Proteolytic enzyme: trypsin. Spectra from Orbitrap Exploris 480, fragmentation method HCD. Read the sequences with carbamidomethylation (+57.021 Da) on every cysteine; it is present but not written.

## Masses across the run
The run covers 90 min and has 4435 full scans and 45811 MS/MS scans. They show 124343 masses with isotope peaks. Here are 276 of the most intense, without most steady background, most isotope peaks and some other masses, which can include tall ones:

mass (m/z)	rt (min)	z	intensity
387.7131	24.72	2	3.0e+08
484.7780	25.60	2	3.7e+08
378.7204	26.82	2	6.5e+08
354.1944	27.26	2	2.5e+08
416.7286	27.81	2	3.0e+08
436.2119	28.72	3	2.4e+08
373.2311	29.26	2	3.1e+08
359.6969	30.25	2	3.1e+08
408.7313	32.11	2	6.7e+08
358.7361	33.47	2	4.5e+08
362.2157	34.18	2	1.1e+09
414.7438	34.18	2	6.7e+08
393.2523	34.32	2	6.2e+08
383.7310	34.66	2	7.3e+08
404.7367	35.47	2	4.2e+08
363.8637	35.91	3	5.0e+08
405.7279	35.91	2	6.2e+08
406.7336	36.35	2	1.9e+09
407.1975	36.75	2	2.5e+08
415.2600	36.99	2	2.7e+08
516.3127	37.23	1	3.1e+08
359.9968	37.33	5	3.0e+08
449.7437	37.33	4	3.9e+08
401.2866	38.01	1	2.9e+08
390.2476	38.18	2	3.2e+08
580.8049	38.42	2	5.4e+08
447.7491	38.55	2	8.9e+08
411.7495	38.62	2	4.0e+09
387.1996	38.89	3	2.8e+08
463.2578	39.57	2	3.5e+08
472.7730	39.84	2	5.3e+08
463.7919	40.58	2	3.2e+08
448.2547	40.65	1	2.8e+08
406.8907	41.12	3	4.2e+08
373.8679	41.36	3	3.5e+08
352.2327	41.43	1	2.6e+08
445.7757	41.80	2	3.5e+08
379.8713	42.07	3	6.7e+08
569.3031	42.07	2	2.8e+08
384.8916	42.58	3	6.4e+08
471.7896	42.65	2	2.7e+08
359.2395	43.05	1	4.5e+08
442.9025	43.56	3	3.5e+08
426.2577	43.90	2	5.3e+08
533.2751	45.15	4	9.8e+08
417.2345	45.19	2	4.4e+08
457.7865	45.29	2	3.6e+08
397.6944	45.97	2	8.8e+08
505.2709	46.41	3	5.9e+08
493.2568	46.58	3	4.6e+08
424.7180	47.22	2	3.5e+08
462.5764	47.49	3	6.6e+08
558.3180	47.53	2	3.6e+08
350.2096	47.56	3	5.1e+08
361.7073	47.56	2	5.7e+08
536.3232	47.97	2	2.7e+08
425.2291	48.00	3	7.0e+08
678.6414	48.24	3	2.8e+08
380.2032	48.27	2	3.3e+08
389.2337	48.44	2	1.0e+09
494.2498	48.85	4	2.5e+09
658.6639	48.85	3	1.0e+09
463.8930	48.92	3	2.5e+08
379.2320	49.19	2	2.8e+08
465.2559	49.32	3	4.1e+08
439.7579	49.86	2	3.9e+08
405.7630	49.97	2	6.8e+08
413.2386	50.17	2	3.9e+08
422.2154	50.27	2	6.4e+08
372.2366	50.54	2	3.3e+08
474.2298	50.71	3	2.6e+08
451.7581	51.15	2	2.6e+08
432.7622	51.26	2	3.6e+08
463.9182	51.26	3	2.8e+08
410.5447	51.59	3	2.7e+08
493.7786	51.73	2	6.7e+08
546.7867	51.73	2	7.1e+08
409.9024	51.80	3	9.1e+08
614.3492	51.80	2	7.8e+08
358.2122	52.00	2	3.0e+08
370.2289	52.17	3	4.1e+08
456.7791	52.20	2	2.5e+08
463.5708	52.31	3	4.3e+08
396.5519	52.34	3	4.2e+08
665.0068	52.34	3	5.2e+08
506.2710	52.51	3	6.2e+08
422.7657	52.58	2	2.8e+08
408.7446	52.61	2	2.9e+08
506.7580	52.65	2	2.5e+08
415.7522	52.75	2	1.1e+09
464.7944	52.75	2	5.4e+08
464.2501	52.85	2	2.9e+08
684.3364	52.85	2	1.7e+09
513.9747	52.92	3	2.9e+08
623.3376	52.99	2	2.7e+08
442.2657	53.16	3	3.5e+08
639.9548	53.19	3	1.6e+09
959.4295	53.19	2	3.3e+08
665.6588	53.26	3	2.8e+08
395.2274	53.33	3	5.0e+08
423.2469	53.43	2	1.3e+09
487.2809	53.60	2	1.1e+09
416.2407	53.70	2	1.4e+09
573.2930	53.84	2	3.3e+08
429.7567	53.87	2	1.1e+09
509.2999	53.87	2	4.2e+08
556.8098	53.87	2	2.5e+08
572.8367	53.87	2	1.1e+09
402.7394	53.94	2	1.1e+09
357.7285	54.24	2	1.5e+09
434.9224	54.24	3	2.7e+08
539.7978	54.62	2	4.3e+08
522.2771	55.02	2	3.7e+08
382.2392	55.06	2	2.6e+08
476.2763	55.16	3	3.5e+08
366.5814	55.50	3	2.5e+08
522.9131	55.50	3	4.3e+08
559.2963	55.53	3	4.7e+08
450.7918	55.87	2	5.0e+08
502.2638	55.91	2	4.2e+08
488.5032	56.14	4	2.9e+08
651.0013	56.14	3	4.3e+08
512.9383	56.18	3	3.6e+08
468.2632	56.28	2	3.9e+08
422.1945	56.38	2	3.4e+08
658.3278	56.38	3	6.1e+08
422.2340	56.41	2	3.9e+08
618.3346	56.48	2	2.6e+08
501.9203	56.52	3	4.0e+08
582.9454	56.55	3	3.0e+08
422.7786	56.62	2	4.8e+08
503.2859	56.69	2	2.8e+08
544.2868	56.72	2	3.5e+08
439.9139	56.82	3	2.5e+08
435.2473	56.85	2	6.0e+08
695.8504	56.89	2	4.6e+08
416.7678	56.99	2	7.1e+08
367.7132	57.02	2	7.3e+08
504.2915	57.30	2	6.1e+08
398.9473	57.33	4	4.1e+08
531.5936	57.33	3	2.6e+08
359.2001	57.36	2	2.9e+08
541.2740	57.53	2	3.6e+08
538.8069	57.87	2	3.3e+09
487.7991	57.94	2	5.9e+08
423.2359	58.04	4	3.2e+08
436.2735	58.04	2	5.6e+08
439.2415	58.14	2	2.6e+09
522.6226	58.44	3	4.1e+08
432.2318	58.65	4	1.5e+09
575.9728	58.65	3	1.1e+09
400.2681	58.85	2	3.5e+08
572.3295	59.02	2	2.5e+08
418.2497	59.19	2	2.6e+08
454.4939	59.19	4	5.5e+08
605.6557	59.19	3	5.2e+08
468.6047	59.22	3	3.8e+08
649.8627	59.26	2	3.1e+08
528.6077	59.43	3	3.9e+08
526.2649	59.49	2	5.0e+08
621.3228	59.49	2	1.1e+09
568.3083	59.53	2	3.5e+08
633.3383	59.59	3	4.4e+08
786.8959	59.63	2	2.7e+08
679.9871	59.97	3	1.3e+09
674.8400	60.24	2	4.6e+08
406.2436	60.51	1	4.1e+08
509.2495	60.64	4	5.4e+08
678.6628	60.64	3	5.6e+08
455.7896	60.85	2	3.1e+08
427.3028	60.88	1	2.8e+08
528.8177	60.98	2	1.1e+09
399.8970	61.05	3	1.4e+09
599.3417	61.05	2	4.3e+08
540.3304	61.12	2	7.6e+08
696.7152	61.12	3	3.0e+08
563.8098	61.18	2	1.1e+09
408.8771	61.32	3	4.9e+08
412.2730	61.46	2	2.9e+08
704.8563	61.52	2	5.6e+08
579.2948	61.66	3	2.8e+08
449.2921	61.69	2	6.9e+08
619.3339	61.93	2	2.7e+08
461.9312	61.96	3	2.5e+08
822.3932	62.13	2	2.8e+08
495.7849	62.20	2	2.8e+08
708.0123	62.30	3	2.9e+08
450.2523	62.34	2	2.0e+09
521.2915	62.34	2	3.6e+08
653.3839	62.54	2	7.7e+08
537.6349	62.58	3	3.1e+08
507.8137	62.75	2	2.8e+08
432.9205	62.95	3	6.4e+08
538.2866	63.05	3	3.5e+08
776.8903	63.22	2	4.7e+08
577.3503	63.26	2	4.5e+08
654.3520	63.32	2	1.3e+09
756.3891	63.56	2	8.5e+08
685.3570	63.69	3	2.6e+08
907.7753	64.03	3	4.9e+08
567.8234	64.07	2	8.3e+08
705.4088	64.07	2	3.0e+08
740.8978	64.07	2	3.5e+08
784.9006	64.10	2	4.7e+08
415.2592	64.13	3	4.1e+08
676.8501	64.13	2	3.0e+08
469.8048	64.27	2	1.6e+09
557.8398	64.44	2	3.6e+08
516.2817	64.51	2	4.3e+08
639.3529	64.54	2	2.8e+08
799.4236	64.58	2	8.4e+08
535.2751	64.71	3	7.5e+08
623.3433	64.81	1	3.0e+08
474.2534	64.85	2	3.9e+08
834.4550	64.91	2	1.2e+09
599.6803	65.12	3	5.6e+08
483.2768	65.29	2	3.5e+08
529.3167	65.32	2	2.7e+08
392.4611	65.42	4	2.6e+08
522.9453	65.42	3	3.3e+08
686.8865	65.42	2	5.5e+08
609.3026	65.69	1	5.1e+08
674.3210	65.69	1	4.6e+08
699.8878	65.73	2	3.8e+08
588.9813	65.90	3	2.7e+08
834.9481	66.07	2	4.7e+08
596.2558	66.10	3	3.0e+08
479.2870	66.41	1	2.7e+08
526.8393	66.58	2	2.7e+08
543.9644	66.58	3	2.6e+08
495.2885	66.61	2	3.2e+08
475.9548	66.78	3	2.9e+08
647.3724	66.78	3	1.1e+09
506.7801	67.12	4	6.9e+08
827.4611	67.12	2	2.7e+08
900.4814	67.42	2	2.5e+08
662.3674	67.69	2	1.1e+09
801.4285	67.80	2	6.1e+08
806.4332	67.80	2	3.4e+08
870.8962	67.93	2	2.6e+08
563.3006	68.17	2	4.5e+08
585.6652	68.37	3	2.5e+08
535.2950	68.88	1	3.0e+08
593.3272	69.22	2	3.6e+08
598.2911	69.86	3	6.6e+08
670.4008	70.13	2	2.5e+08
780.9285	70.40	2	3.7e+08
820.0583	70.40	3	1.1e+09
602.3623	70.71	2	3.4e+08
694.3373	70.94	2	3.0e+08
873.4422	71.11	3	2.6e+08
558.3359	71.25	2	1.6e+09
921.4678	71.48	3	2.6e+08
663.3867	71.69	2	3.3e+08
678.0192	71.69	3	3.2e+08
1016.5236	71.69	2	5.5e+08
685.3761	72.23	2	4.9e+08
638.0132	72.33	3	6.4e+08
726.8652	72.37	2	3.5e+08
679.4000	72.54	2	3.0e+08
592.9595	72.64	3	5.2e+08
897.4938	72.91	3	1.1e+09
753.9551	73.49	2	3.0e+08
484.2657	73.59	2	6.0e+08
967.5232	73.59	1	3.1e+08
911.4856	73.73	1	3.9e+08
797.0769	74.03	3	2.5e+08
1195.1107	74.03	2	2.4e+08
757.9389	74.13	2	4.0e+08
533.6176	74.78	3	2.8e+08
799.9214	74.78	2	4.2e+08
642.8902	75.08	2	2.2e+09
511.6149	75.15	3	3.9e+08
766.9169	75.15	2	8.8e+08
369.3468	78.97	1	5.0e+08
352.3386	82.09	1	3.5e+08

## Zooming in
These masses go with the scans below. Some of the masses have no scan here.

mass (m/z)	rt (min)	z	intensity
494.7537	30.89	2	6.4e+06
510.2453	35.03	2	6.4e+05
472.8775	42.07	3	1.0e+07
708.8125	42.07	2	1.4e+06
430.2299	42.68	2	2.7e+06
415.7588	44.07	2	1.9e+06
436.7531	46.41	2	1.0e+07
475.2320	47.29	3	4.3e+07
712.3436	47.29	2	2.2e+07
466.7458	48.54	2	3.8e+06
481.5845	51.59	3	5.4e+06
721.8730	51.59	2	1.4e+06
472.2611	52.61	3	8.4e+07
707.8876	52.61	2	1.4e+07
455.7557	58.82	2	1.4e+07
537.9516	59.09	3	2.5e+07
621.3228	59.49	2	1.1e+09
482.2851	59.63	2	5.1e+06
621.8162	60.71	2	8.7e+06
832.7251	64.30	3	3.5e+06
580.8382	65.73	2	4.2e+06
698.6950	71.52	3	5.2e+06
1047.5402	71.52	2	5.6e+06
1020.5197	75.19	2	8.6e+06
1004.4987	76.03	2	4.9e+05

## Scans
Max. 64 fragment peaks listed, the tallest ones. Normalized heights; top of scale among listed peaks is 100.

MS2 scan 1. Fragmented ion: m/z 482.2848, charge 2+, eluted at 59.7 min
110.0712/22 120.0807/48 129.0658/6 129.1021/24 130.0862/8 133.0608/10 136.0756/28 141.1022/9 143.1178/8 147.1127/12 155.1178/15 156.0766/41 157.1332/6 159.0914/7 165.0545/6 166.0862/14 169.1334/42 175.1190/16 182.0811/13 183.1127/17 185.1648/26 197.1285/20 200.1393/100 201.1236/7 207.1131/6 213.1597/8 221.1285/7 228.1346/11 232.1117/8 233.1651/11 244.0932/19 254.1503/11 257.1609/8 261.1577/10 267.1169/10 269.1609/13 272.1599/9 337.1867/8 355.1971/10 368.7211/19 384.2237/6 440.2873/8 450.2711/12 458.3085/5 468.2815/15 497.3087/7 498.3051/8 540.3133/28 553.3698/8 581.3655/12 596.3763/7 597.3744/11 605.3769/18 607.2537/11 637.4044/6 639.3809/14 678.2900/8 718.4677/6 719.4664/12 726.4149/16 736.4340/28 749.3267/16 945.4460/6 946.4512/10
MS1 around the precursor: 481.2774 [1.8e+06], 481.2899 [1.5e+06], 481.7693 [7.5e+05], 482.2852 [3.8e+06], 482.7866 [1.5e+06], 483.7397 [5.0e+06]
Fragment ions:
H immonium 110.07
y1 156.08
a2 200.14
b2 228.13
PVG internal 254.15
y2 269.16
GTL internal 272.16
PVGT internal 355.20
y7++ 368.72
PVGTL internal 468.28
y5 540.31
PVGTLI internal 581.37
y6 639.38
y7 736.43
Peptide: NIPVGTLIH - 50%; or NIPVGTLLH - 50%

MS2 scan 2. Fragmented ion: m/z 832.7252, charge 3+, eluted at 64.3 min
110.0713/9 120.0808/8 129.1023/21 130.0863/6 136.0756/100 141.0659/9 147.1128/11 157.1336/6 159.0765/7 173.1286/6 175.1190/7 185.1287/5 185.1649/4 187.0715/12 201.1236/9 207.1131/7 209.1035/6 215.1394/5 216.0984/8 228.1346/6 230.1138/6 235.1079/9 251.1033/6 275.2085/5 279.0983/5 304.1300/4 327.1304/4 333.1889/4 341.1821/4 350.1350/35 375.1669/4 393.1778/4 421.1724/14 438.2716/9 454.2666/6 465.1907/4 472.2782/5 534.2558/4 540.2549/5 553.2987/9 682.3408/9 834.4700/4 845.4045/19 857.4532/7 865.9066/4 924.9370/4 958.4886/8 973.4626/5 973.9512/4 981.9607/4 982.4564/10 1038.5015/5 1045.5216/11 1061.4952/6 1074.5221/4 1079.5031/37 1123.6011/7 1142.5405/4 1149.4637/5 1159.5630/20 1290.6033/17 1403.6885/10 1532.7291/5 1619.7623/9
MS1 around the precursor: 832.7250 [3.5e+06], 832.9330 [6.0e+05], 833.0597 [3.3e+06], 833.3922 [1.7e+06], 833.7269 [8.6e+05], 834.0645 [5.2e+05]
Fragment ions:
y1-H2O 129.10
y1-NH3 130.09
Y immonium 136.08
y1 147.11
AL-CO internal 157.13
a2 159.08
SL-CO internal 173.13
AL internal 185.13
b2 187.07
SL internal 201.12
YA-CO internal 207.11
NT internal 216.10
LN internal 228.13
TQ internal 230.11
YA internal 235.11
DY-CO internal 251.10
y2 275.21
DY internal 279.10
b3 350.14
a4 393.18
b4 421.17
y3 438.27
b5 534.26
y4 553.30
y5 682.34
y6 845.40
y14-NH3++ 865.91
y15++ 924.94
y7 958.49
y16++ 981.96
y16++ 13C 982.46
y17++ 1038.50
y8 1045.52
y9-NH3 1142.54
y9 1159.56
y10 1290.60
y11 1403.69
y12 1532.73
y13 1619.76
Peptide: ADYALNTQSELMNSLYEDYKK - 99%

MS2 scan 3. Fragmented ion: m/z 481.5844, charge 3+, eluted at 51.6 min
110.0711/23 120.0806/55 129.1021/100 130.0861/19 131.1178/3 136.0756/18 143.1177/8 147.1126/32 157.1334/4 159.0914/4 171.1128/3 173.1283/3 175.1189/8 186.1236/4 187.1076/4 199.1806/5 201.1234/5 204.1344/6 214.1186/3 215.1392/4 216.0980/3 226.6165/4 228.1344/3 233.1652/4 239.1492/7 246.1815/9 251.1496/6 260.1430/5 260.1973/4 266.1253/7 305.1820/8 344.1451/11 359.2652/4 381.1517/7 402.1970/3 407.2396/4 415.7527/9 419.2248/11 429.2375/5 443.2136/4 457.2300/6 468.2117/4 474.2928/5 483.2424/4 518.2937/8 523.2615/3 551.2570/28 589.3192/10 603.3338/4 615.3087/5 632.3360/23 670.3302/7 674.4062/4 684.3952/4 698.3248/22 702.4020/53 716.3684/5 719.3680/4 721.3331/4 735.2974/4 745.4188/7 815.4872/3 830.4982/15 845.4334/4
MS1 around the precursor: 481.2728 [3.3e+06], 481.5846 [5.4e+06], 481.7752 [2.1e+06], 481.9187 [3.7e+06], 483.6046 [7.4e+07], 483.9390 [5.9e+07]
Fragment ions:
H immonium 110.07
F immonium 120.08
y1-H2O 129.10
y1-NH3 130.09
VA-CO internal 143.12
y1 147.11
VA internal 171.11
y2-H2O 186.12
y2-NH3 187.11
y2 204.13
NV internal 214.12
NT internal 216.10
IN internal 228.13
b2 266.13
y3 305.18
b3 381.15
y4-NH3 402.20
y4 419.22
y5 518.29
a5 523.26
b5 551.26
y11++ 589.32
y6-NH3 615.31
y6 632.34
a6 670.33
b6 698.32
y7 745.42
Peptide: HQDVAFINVNTGK - 99%

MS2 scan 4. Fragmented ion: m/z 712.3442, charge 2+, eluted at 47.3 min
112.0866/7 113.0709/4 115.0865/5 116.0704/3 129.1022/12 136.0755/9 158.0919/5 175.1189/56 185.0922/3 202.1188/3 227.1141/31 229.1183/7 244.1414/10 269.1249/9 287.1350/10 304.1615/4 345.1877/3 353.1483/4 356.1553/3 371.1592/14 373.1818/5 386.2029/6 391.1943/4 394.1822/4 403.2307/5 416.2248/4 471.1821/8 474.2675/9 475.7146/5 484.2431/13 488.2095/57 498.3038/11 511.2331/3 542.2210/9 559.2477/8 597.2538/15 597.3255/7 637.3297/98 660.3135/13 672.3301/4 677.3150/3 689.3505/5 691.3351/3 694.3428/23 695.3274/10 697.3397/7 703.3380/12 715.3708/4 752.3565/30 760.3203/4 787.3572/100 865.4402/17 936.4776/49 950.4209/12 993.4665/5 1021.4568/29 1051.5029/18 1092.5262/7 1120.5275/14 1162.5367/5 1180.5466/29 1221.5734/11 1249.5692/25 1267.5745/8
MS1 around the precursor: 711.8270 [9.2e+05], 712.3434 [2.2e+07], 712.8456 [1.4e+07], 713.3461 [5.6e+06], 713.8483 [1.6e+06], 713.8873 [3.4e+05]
Fragment ions:
R-NH3 immonium 112.09
Y immonium 136.08
y1-NH3 158.09
y1 175.12
b2-NH3 227.11
ID internal 229.12
b2 244.14
y2-NH3 287.14
y2 304.16
a3 345.19
b3-NH3 356.16
b3 373.18
y3-NH3 386.20
b7++ 394.18
y3 403.23
b4-NH3 471.18
y4 474.27
b8++ 475.71
b4 488.21
b9++ 511.23
b5-NH3 542.22
b5 559.25
y5 637.33
y11-NH3++ 660.31
b6 672.33
parent-H2O++ 703.34
y6 752.36
b7 787.36
y7 865.44
y8 936.48
b8 950.42
a9 993.47
b9 1021.46
y9 1051.50
a10 1092.53
b10 1120.53
y10-H2O 1162.54
y10 1180.55
a11 1221.57
b11 1249.57
Peptide: SREDAIDYAVER - 99%

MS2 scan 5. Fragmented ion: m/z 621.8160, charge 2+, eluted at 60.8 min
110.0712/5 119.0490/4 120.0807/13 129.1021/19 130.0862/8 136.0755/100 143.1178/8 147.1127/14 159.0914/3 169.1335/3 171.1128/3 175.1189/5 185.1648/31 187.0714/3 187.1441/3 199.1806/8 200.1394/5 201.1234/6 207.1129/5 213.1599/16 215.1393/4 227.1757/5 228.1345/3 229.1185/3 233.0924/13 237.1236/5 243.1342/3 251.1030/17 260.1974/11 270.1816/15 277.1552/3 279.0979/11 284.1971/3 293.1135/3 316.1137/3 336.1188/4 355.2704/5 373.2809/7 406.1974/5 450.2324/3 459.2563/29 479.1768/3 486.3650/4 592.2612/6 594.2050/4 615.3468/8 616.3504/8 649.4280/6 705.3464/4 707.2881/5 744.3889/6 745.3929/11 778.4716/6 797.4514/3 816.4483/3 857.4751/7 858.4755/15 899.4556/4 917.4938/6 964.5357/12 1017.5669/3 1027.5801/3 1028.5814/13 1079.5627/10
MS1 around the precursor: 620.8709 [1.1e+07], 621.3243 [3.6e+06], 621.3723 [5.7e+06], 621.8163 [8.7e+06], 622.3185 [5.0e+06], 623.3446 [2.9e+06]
Fragment ions:
y1-H2O 129.10
y1-NH3 130.09
Y immonium 136.08
y1 147.11
a2 251.10
y2 260.20
b2 279.10
GQ[Deamidated]E internal 316.11
b3 336.12
y3-H2O 355.27
y3 373.28
EYL internal 406.20
GQ[Deamidated]EY internal 479.18
y4 486.37
b5 594.21
y5 649.43
y6 778.47
y8 964.54
y9 1079.56
Peptide: YDGQ[Deamidated]EYLILK - 99%

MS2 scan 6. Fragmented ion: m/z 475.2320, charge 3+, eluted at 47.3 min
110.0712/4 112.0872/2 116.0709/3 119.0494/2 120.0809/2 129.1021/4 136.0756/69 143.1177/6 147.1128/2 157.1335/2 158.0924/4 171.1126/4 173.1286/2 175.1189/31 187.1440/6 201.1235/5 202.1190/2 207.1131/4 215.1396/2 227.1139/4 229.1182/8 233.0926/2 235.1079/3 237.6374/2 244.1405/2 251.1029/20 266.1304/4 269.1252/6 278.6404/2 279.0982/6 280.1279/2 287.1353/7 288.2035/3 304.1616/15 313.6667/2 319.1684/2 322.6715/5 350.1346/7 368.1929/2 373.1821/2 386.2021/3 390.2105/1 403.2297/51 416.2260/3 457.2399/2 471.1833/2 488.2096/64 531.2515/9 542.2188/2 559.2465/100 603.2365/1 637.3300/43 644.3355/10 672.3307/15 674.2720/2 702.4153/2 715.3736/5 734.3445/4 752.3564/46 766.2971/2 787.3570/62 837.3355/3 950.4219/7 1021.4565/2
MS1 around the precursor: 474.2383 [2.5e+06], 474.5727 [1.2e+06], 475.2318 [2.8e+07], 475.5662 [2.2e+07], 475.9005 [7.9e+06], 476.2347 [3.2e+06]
The same neutral mass as scan 4, in a different charge state and at about the same time. Shared peaks include that scan's b7, b8, b9, y1, y2, y3, y5 and y6.
Fragment ions:
R-NH3 immonium 112.09
Y immonium 136.08
AV-CO internal 143.12
y1-NH3 158.09
AV internal 171.11
y1 175.12
ID-CO internal 201.12
y3++ 202.12
YA-CO internal 207.11
b2-NH3 227.11
ID internal 229.12
YA internal 235.11
y4++ 237.64
b2 244.14
DY-CO internal 251.10
DY internal 279.10
b5++ 280.13
y2-NH3 287.14
y2 304.16
y5++ 319.17
DYA internal 350.13
b3 373.18
y3-NH3 386.20
y3 403.23
y4-NH3 457.24
b4-NH3 471.18
b4 488.21
a5 531.25
b5-NH3 542.22
b5 559.25
y5 637.33
a6 644.34
b6 672.33
y6-H2O 734.34
y6 752.36
b7 787.36
b8 950.42
b9 1021.46
Peptide: SREDAIDYAVER - 99%

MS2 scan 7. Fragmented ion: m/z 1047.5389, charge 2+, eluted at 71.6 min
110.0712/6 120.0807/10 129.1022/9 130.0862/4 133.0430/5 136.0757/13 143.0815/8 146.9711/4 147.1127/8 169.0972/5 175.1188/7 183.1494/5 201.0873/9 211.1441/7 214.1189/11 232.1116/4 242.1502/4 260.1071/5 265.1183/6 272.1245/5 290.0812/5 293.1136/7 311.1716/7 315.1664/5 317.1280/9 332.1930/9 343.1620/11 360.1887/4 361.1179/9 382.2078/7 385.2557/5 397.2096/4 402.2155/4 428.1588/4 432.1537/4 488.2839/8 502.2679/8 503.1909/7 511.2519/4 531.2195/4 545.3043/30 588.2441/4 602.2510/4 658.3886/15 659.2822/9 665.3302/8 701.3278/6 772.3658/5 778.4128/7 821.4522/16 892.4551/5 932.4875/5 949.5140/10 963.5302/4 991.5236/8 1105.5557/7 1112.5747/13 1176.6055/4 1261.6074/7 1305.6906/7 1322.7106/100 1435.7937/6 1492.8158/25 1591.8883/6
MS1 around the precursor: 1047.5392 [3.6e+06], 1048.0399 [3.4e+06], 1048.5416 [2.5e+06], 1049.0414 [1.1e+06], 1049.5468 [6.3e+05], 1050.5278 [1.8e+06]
Fragment ions:
y1-H2O 129.10
y1-NH3 130.09
C(cam) immonium 133.04
Y immonium 136.08
b2 143.08
y1 147.11
LP-CO internal 183.15
AE internal 201.09
LP internal 211.14
b3 214.12
CV-CO internal 232.11
CV internal 260.11
AAE internal 272.12
EC internal 290.08
y3-NH3 315.17
CVG internal 317.13
y3 332.19
b4 343.16
AEC internal 361.12
AAEC internal 432.15
y5 488.28
PLYQ internal 502.27
b5 503.19
y6 545.30
y7 658.39
b7 659.28
PLYQY internal 665.33
b8 772.37
PLYQYL internal 778.41
y8 821.45
y9-NH3 932.49
y9 949.51
y10 1112.57
y12-NH3 1305.69
y12 1322.71
y13 1435.79
y14 1492.82
y15 1591.89
Peptide: AAAECVGLPLYQYLGGVNAK - 99%

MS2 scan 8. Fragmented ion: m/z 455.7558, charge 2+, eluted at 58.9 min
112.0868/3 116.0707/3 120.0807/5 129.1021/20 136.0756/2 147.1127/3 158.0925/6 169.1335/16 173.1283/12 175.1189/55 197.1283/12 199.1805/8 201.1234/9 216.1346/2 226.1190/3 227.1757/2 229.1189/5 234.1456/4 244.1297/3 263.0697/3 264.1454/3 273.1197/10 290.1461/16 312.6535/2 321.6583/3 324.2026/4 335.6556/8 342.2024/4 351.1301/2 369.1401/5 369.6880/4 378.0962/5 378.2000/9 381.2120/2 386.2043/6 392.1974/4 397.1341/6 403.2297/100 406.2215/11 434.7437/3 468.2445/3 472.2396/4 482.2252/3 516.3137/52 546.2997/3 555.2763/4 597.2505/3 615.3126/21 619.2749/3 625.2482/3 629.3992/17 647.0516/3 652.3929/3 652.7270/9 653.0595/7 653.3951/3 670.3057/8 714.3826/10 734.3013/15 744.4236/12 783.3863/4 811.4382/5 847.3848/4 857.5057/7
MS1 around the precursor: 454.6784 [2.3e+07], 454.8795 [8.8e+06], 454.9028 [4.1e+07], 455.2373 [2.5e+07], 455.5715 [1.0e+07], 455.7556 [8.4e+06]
Fragment ions:
F immonium 120.08
y1-H2O 129.10
y1 147.11
a2 169.13
b2 197.13
y2-H2O 216.13
y2 234.15
y3 381.21
y7++ 406.22
y4 468.24
y5 615.31
y6 714.38
y7 811.44
Peptide: VPVFSFSK - 99%
Another precursor seems to contribute: M[Oxidation]DDKLDLILDR/3 at m/z 454.90, with y1 175.12, b2 263.07, y2 290.15, b3 378.10, y3 403.23, y4 516.31, b5 619.27, y5 629.40, b6 734.30, y6 744.42, b7 847.38, y7 857.51

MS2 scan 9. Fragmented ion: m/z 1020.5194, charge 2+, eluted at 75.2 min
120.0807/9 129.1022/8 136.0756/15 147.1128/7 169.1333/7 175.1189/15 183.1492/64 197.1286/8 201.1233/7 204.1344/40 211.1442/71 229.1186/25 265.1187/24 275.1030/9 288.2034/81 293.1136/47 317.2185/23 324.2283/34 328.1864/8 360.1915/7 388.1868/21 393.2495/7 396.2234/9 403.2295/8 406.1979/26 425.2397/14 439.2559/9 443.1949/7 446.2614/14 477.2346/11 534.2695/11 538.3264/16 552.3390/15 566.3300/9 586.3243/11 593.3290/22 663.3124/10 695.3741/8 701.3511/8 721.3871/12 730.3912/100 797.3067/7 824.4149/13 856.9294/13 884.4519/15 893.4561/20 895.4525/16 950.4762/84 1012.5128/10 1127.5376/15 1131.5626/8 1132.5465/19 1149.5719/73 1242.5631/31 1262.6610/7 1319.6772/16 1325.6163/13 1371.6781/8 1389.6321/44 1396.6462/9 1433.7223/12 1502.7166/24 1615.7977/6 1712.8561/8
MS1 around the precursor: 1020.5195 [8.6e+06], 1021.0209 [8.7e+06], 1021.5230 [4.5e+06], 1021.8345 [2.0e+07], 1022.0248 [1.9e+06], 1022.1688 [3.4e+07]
Fragment ions:
F immonium 120.08
y1-H2O 129.10
Y immonium 136.08
y1 147.11
a2 201.12
y2 204.13
b2 229.12
y3 317.22
PLL internal 324.23
b3 328.19
b4 425.24
y4 446.26
b5 538.33
PLLFD internal 586.32
y5 593.33
PLLFDD internal 701.35
y6 721.39
y14++ 856.93
y7 884.45
y8 1012.51
y9 1127.54
y10 1242.56
y11 1389.63
y12 1502.72
y13 1615.80
y14 1712.86
Peptide: LDVPLLFDDQYQFEIGK - 99%

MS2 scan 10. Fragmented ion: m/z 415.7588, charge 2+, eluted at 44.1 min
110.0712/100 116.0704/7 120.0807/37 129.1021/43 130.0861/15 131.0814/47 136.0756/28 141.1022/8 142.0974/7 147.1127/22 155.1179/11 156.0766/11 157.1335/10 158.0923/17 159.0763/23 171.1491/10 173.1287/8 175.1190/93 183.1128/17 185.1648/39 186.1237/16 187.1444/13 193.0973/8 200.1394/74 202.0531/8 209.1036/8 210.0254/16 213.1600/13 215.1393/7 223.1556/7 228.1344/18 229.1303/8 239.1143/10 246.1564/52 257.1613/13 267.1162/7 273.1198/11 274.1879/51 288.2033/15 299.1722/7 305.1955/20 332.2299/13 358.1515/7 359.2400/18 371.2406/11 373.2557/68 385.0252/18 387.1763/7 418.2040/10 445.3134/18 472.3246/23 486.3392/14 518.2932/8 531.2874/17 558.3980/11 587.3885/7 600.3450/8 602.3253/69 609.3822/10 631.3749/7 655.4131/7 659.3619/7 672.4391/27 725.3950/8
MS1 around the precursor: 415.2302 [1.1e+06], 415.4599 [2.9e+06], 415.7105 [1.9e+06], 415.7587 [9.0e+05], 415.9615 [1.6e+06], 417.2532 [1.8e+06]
Fragment ions:
y1-H2O 129.10
y1-NH3 130.09
a2 131.08
y1 147.11
b2 159.08
b3 273.12
y3 332.23
y4 445.31
y5 558.40
y6-NH3 655.41
y6 672.44
Peptide: SANLLGKK - 80%; or none of these - 20%

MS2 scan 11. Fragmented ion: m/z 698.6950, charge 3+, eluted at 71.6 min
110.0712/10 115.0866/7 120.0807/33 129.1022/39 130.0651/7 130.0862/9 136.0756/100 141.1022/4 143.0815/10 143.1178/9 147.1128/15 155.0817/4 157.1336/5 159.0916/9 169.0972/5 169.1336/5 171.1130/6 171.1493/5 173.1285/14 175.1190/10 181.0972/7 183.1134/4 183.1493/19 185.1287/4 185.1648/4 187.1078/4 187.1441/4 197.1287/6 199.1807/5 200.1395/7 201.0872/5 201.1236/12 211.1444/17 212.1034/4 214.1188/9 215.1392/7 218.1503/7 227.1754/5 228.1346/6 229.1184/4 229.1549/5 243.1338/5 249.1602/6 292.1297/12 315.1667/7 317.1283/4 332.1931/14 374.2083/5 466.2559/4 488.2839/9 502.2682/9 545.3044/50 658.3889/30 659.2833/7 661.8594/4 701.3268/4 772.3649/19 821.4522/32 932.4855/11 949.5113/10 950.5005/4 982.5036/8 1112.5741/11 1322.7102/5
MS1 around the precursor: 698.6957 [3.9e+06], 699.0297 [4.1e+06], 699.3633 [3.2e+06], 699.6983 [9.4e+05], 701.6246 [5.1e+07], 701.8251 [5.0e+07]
The same neutral mass as scan 7, at another charge and at about the same time. The peaks in common include scan 7's y3, y5, y6, y7, y8, y9, y10 and y12.
Fragment ions:
a2 115.09
y1-H2O 129.10
y1-NH3 130.09
Y immonium 136.08
b2 143.08
GL-CO internal 143.12
y1 147.11
GL internal 171.11
LP-CO internal 183.15
y2-H2O 200.14
AE internal 201.09
y2-NH3 201.12
LP internal 211.14
b3 214.12
y2 218.15
LGG internal 228.13
YQ internal 292.13
y3-NH3 315.17
CVG internal 317.13
y3 332.19
PLY internal 374.21
y5 488.28
PLYQ internal 502.27
y6 545.30
y7 658.39
b7 659.28
y12++ 661.86
b8 772.36
y8 821.45
y9-NH3 932.49
y9 949.51
b10 982.50
y10 1112.57
y12 1322.71
Peptide: AAAECVGLPLYQYLGGVNAK - 99%

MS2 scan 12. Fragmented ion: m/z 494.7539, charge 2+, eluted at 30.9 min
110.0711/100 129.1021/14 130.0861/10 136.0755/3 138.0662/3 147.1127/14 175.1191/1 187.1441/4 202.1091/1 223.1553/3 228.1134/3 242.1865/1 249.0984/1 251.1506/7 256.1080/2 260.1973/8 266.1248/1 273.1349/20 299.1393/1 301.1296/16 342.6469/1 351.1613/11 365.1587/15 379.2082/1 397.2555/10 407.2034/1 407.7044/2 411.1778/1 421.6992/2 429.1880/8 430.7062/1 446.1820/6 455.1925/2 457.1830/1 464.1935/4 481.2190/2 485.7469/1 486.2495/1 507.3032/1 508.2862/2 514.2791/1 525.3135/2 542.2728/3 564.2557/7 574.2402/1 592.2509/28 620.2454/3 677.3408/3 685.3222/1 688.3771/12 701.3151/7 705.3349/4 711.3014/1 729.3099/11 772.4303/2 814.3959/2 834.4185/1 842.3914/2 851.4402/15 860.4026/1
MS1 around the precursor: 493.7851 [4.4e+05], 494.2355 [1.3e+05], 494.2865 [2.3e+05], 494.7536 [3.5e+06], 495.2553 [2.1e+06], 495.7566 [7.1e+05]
Fragment ions:
H immonium 110.07
y1-H2O 129.10
y1-NH3 130.09
Y immonium 136.08
y1 147.11
HL-CO internal 223.16
y2-H2O 242.19
HL internal 251.15
y2 260.20
QH internal 266.12
a2 273.13
b2 301.13
b5++ 365.16
QHL internal 379.21
y3 397.26
b6++ 421.70
YQH internal 429.19
b3-H2O 446.18
YYQ internal 455.19
b3 464.19
parent-H2O++ 485.75
parent-H2O++ 13C 486.25
y4-H2O 507.30
y4-NH3 508.29
y4 525.31
YQHL internal 542.27
a4 564.26
b4-H2O 574.24
b4 592.25
y5 688.38
a5 701.32
b5-H2O 711.30
b5 729.31
a6 814.40
y6-NH3 834.42
b6 842.39
y6 851.44
Peptide: HYYQHLK - 99%

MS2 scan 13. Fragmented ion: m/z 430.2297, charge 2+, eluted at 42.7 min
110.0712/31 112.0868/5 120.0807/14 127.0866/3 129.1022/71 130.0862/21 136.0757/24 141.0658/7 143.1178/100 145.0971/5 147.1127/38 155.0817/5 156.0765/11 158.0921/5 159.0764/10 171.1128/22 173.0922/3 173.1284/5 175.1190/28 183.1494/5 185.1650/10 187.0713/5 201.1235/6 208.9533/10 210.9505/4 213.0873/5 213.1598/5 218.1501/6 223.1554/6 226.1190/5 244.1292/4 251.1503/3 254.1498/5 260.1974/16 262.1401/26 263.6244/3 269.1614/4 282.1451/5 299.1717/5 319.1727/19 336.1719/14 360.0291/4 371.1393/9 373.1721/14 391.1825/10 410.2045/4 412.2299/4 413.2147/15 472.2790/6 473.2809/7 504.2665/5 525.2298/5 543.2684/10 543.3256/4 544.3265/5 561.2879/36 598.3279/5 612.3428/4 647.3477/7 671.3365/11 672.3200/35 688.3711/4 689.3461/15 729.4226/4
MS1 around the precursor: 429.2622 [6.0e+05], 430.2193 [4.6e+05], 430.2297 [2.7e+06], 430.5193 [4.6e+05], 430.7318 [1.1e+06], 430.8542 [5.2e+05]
Fragment ions:
y1-H2O 129.10
y1-NH3 130.09
a2 143.12
y1 147.11
b2 171.11
y2-H2O 244.13
y2 262.14
b3-NH3 282.15
b3 299.17
y6-H2O++ 336.17
y3-H2O 373.17
y3 391.18
y4 504.27
y5 561.29
y6-H2O 671.34
y6-NH3 672.32
y6 689.35
Peptide: GLQGLEDK - 99%

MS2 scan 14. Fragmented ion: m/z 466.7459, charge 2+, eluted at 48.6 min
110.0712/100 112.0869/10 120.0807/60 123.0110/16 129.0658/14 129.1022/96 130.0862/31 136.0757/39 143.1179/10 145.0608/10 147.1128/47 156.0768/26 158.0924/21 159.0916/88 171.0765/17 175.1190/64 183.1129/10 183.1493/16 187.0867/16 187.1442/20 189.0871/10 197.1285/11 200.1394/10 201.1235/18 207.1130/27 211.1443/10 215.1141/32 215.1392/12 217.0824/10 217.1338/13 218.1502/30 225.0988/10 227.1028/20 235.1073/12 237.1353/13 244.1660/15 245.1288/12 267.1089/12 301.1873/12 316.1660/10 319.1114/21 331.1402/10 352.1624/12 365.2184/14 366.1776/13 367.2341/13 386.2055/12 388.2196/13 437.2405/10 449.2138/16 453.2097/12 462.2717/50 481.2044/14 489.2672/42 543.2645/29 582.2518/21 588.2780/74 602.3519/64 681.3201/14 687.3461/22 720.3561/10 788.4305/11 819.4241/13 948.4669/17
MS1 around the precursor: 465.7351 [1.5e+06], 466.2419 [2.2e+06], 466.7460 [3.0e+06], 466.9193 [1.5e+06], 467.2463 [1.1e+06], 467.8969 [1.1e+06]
Fragment ions:
y1-H2O 129.10
y1-NH3 130.09
b2 145.06
y1 147.11
W immonium 159.09
y2 244.17
y3 301.19
b3 331.14
y7-NH3++ 386.21
y4 388.22
y5 489.27
y6 602.35
y7 788.43
Peptide: SGWITSGPK - 99%
Another precursor seems to contribute: TDVHEVEEPFAK/3 at m/z 467.56, with b2 217.08, y2 218.15, y3 365.22, b4 453.21, y4 462.27, b5 582.25, b6 681.32, y6 720.36, y7 819.42, y8 948.47

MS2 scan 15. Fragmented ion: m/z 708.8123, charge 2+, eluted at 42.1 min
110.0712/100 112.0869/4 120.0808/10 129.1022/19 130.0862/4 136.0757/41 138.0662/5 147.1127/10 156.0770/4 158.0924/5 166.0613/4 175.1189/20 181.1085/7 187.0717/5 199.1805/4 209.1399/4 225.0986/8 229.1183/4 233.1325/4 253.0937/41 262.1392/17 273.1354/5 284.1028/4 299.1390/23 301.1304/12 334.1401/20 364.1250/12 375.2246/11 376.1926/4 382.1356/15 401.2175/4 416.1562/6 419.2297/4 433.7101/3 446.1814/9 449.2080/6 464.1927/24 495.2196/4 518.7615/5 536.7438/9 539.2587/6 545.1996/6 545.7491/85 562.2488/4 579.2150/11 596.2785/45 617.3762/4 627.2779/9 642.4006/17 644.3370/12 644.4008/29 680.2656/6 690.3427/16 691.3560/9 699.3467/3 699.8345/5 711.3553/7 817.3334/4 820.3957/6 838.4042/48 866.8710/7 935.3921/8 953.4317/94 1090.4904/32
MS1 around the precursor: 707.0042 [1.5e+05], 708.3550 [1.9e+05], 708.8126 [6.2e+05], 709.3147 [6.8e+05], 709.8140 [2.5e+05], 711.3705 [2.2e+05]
Fragment ions:
H immonium 110.07
R-NH3 immonium 112.09
Y immonium 136.08
y1-NH3 158.09
y1 175.12
HD-CO internal 225.10
HD internal 253.09
YH-CO internal 273.14
a2 299.14
YH internal 301.13
HDE-H2O internal 364.13
y3 376.19
HDE internal 382.14
YHD internal 416.16
b3-H2O 446.18
b3 464.19
HDEI internal 495.22
y9-H2O++ 536.74
y4 539.26
YHDE internal 545.20
y9++ 545.75
b4 579.22
y5 596.28
y10++ 627.28
y6-H2O 691.36
y7-H2O 820.40
y7 838.40
y8 953.43
y9 1090.49
Peptide: YYHDEIGYNSR - 99%

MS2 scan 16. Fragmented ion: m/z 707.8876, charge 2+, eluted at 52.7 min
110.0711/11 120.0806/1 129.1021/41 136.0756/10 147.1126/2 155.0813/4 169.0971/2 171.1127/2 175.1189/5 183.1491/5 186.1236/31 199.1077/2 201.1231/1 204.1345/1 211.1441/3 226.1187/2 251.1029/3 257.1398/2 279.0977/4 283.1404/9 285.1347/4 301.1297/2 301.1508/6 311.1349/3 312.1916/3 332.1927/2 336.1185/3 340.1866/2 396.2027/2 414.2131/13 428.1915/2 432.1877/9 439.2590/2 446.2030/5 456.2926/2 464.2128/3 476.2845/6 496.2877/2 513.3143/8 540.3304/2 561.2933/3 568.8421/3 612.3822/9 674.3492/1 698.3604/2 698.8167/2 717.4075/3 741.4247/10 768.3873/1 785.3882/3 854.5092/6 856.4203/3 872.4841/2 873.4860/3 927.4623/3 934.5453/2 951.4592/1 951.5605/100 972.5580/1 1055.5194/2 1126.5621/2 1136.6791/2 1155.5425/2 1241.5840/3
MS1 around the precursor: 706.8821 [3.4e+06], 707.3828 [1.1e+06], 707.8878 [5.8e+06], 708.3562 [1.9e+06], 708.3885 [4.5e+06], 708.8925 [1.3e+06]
Fragment ions:
Y immonium 136.08
GP internal 155.08
y1 175.12
PI-CO internal 183.15
GK internal 186.12
PI internal 211.14
a2 251.10
b2 279.10
DGK internal 301.15
b3 336.12
PIE internal 340.19
b4-H2O 446.20
y4 456.29
b4 464.21
y9++ 476.28
y5-NH3 496.29
y5 513.31
y10++ 540.33
y11++ 568.84
y6 612.38
b6 674.35
y7 741.42
b7-H2O 785.39
y8 854.51
y9 951.56
y11 1136.68
Peptide: YDGKPIEVGPLAR - 99%

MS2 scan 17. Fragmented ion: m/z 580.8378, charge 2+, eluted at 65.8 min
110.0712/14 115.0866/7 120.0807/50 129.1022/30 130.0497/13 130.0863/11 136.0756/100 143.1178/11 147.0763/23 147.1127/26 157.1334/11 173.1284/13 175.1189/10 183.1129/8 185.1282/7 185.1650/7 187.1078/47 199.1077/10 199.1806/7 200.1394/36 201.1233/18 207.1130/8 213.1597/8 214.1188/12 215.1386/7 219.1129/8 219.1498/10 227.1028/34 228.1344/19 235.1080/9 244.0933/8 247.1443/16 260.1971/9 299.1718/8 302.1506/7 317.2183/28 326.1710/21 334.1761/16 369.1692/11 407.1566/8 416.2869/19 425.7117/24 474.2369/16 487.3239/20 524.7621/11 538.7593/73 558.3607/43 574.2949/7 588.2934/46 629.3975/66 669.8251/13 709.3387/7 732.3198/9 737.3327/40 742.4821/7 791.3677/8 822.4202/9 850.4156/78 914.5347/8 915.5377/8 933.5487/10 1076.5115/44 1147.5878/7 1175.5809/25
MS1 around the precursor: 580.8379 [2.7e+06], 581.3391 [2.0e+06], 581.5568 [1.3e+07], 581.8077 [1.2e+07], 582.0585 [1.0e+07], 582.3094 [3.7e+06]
Fragment ions:
F immonium 120.08
y1-H2O 129.10
y1-NH3 130.09
y1 147.11
a2 200.14
b2 228.13
y2 260.20
y8-H2O 915.54
y8 933.55
Peptide: NIVQFAEVLK - 30%; or none of these - 70%

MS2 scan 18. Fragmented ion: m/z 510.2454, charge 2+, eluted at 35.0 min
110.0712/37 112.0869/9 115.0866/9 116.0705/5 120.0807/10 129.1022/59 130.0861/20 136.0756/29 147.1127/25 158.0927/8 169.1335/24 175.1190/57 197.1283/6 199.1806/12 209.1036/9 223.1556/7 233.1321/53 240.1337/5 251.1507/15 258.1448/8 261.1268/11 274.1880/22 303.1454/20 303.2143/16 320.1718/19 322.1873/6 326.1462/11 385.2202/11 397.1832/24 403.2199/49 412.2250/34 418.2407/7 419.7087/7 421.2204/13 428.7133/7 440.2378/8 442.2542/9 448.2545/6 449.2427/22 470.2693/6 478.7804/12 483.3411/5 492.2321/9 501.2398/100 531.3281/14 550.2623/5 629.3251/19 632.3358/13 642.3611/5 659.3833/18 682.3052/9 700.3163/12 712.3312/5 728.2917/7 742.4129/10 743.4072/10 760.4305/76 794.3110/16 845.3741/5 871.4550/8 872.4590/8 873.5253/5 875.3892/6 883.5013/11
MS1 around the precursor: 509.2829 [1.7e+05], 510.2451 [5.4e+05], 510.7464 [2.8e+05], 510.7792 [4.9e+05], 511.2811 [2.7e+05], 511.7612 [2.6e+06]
Fragment ions: -
Peptide: unassigned

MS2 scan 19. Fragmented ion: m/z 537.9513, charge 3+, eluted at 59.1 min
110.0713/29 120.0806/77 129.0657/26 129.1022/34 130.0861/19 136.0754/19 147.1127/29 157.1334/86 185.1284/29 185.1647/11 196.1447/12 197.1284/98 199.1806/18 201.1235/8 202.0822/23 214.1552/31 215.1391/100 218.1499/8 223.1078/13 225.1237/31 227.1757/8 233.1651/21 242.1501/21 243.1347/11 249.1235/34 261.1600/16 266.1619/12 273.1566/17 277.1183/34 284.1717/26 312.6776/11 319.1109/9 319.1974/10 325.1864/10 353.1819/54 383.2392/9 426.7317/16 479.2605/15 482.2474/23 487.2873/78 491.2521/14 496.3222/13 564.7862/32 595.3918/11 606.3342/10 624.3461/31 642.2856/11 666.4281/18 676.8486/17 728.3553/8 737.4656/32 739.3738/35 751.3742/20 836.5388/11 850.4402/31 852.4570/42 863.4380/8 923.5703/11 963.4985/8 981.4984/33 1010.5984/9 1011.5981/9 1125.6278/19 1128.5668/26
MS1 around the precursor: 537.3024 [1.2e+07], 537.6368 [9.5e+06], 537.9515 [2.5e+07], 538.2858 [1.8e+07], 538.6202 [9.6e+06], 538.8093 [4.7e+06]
Fragment ions:
H immonium 110.07
F immonium 120.08
y1-H2O 129.10
y1-NH3 130.09
y1 147.11
y2-NH3 201.12
IQ-CO internal 214.16
a2 215.14
y2 218.15
b2-H2O 225.12
IF-CO internal 233.17
IQ internal 242.15
b2 243.13
FE-CO internal 249.12
IF internal 261.16
FE internal 277.12
y6++ 312.68
y3 319.20
b3-H2O 353.18
y8++ 426.73
y9-H2O++ 482.25
y5 487.29
y9++ 491.25
y10++ 564.79
y6-H2O 606.33
y6 624.35
y12-NH3++ 676.85
y7 739.37
y8 852.46
y9 981.50
y10 1128.57
Peptide: EIQIFEIDHPATAK - 99%

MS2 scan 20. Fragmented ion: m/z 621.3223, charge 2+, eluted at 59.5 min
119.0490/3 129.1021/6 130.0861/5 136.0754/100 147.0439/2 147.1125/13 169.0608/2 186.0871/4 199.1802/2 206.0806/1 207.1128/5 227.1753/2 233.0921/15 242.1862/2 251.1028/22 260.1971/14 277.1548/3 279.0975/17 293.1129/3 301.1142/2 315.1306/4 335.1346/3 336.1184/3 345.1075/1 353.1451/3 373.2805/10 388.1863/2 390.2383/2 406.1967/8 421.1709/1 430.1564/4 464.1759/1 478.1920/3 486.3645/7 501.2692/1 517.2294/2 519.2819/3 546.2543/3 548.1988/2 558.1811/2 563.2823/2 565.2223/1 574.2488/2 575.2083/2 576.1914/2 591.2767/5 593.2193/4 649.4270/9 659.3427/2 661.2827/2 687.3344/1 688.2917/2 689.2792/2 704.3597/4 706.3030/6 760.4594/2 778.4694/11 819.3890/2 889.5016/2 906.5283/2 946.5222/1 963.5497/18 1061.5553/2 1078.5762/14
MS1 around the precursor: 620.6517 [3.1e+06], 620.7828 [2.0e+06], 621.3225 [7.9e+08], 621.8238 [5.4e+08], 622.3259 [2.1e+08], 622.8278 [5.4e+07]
Against scan 5, this peptide measures about 0.99 Da lighter. The peaks in common include scan 5's b2, b3, y1, y2, y3, y4, y5 and y6. Moved by the same mass: that scan's b5 to 593.22, y8 to 963.55, y9 to 1078.58.
Fragment ions:
y1-H2O 129.10
y1-NH3 130.09
Y immonium 136.08
y1 147.11
GQ internal 186.09
LI-CO internal 199.18
LI internal 227.18
y2-H2O 242.19
a2 251.10
y2 260.20
YL internal 277.15
b2 279.10
EY internal 293.11
DGQ internal 301.11
GQE internal 315.13
b3 336.12
y3 373.28
EYL-H2O internal 388.19
YLI internal 390.24
EYL internal 406.20
QEY internal 421.17
DGQE internal 430.16
b4 464.18
GQEY internal 478.19
y4 486.36
EYLI internal 519.28
a5 565.22
b5-H2O 575.21
b5-NH3 576.19
b5 593.22
y5 649.43
y6-H2O 760.46
y6 778.47
y7-NH3 889.50
y7 906.53
y8-NH3 946.52
y8 963.55
y9-NH3 1061.56
y9 1078.58
Peptide: YDGQEYLILK - 99%

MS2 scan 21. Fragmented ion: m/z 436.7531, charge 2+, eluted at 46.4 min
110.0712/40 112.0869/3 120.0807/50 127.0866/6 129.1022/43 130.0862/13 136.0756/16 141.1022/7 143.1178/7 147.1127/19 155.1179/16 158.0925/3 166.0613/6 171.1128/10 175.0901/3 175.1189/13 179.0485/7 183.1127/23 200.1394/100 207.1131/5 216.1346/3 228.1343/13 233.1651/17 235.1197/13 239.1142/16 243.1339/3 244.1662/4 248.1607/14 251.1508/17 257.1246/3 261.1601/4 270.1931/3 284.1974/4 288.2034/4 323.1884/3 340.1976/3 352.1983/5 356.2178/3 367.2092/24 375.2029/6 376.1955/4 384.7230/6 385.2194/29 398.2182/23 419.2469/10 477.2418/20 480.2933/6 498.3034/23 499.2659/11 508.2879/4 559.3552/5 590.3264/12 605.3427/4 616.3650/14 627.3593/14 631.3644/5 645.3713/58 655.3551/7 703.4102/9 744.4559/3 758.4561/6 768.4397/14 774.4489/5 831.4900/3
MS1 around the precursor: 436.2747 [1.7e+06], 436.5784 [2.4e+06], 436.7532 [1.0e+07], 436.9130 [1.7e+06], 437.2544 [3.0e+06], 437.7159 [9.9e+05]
Fragment ions:
H immonium 110.07
F immonium 120.08
y1-H2O 129.10
y1-NH3 130.09
y1 147.11
a2 200.14
b2 228.13
LF-CO internal 233.17
HT internal 239.11
y2 248.16
LH internal 251.15
LF internal 261.16
y5++ 323.19
LHT internal 352.20
y3-H2O 367.21
b3 375.20
y3 385.22
FLH internal 398.22
y4-H2O 480.29
y4 498.30
FLHT internal 499.27
y5-H2O 627.36
y5 645.37
y6 758.46
Peptide: NLFLHTK - 99%

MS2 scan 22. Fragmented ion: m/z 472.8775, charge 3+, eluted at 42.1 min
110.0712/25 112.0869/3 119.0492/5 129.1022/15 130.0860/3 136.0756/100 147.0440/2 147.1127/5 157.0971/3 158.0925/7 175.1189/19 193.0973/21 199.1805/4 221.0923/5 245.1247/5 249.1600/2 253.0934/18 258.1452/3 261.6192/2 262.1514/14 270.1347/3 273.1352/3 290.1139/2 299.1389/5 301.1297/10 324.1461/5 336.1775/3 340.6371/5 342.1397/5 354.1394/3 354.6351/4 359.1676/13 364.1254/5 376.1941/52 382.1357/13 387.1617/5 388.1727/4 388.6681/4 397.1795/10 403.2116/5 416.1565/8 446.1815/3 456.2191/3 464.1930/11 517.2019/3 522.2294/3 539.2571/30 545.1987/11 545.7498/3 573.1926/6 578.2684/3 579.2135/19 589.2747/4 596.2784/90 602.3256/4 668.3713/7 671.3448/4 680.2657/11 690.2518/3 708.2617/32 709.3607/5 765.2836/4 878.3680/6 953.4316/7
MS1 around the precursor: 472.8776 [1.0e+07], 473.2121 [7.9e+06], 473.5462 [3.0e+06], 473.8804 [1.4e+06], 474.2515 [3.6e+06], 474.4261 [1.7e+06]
Same neutral mass as scan 15, in a different charge state and at about the same time. Recurring here: scan 15's b3, y1, y3, y4, y5, y8 and y9++.
Fragment ions:
H immonium 110.07
R-NH3 immonium 112.09
Y immonium 136.08
y1-NH3 158.09
y1 175.12
GY-CO internal 193.10
GY internal 221.09
y2-NH3 245.12
HD internal 253.09
y4-NH3++ 261.62
y2 262.15
y4++ 270.13
YH-CO internal 273.14
b4++ 290.11
a2 299.14
YH internal 301.13
b5++ 354.64
y3-NH3 359.17
HDE-H2O internal 364.13
y3 376.19
HDE internal 382.14
YHD internal 416.16
b3-H2O 446.18
b3 464.19
y4-NH3 522.23
y4 539.26
YHDE internal 545.20
y9++ 545.75
y5-H2O 578.27
y5 596.28
a5 680.27
b5-H2O 690.25
b5 708.26
y6 709.36
b7 878.37
y8 953.43
Peptide: YYHDEIGYNSR - 99%

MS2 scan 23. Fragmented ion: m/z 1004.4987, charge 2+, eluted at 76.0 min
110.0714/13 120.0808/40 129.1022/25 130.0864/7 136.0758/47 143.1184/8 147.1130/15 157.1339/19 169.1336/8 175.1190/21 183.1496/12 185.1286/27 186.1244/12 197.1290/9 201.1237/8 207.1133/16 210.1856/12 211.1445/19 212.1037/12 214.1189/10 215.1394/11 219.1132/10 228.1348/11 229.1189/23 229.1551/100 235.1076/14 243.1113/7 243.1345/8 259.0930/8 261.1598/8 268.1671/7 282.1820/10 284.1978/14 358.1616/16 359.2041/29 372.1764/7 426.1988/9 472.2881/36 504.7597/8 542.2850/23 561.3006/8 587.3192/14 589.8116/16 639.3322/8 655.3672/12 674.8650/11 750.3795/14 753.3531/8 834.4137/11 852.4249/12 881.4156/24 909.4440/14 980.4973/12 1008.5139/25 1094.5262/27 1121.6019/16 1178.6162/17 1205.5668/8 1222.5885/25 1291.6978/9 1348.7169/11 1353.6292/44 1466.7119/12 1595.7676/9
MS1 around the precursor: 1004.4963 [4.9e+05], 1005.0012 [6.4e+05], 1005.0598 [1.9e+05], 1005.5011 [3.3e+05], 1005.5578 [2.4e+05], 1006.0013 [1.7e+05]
Fragment ions:
Y immonium 136.08
a2 157.13
y1 175.12
b2 185.13
b3 284.20
VEE internal 358.16
y3 359.20
EEI internal 372.18
y4 472.29
b5 542.29
y5 587.32
b6 655.37
y6 750.38
y7 881.42
y8 980.50
y9 1094.53
y10-NH3 1205.57
y10 1222.59
y11 1353.63
y12 1466.71
y13 1595.77
Peptide: AIVEEIMQNVMYDLPSR - 99%

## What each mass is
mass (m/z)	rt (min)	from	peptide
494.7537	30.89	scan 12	HYYQHLK
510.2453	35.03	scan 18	no label
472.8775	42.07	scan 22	YYHDEIGYNSR
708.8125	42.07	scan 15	YYHDEIGYNSR
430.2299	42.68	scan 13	GLQGLEDK
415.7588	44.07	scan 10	SANLLGKK (uncertain)
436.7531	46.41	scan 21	NLFLHTK
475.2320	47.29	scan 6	SREDAIDYAVER
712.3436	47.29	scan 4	SREDAIDYAVER
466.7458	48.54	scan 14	SGWITSGPK
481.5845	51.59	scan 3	HQDVAFINVNTGK
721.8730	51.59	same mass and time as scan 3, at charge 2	HQDVAFINVNTGK
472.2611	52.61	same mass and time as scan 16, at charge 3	YDGKPIEVGPLAR
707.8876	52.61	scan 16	YDGKPIEVGPLAR
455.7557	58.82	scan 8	VPVFSFSK
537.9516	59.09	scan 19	EIQIFEIDHPATAK
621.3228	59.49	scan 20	YDGQEYLILK
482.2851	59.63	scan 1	NIPVGTLIH (I or L uncertain)
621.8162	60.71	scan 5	YDGQ[Deamidated]EYLILK
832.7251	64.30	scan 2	ADYALNTQSELMNSLYEDYKK
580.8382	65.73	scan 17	NIVQFAEVLK (only a guess)
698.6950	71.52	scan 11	AAAECVGLPLYQYLGGVNAK
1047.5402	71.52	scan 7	AAAECVGLPLYQYLGGVNAK
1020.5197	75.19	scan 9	LDVPLLFDDQYQFEIGK
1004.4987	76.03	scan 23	AIVEEIMQNVMYDLPSR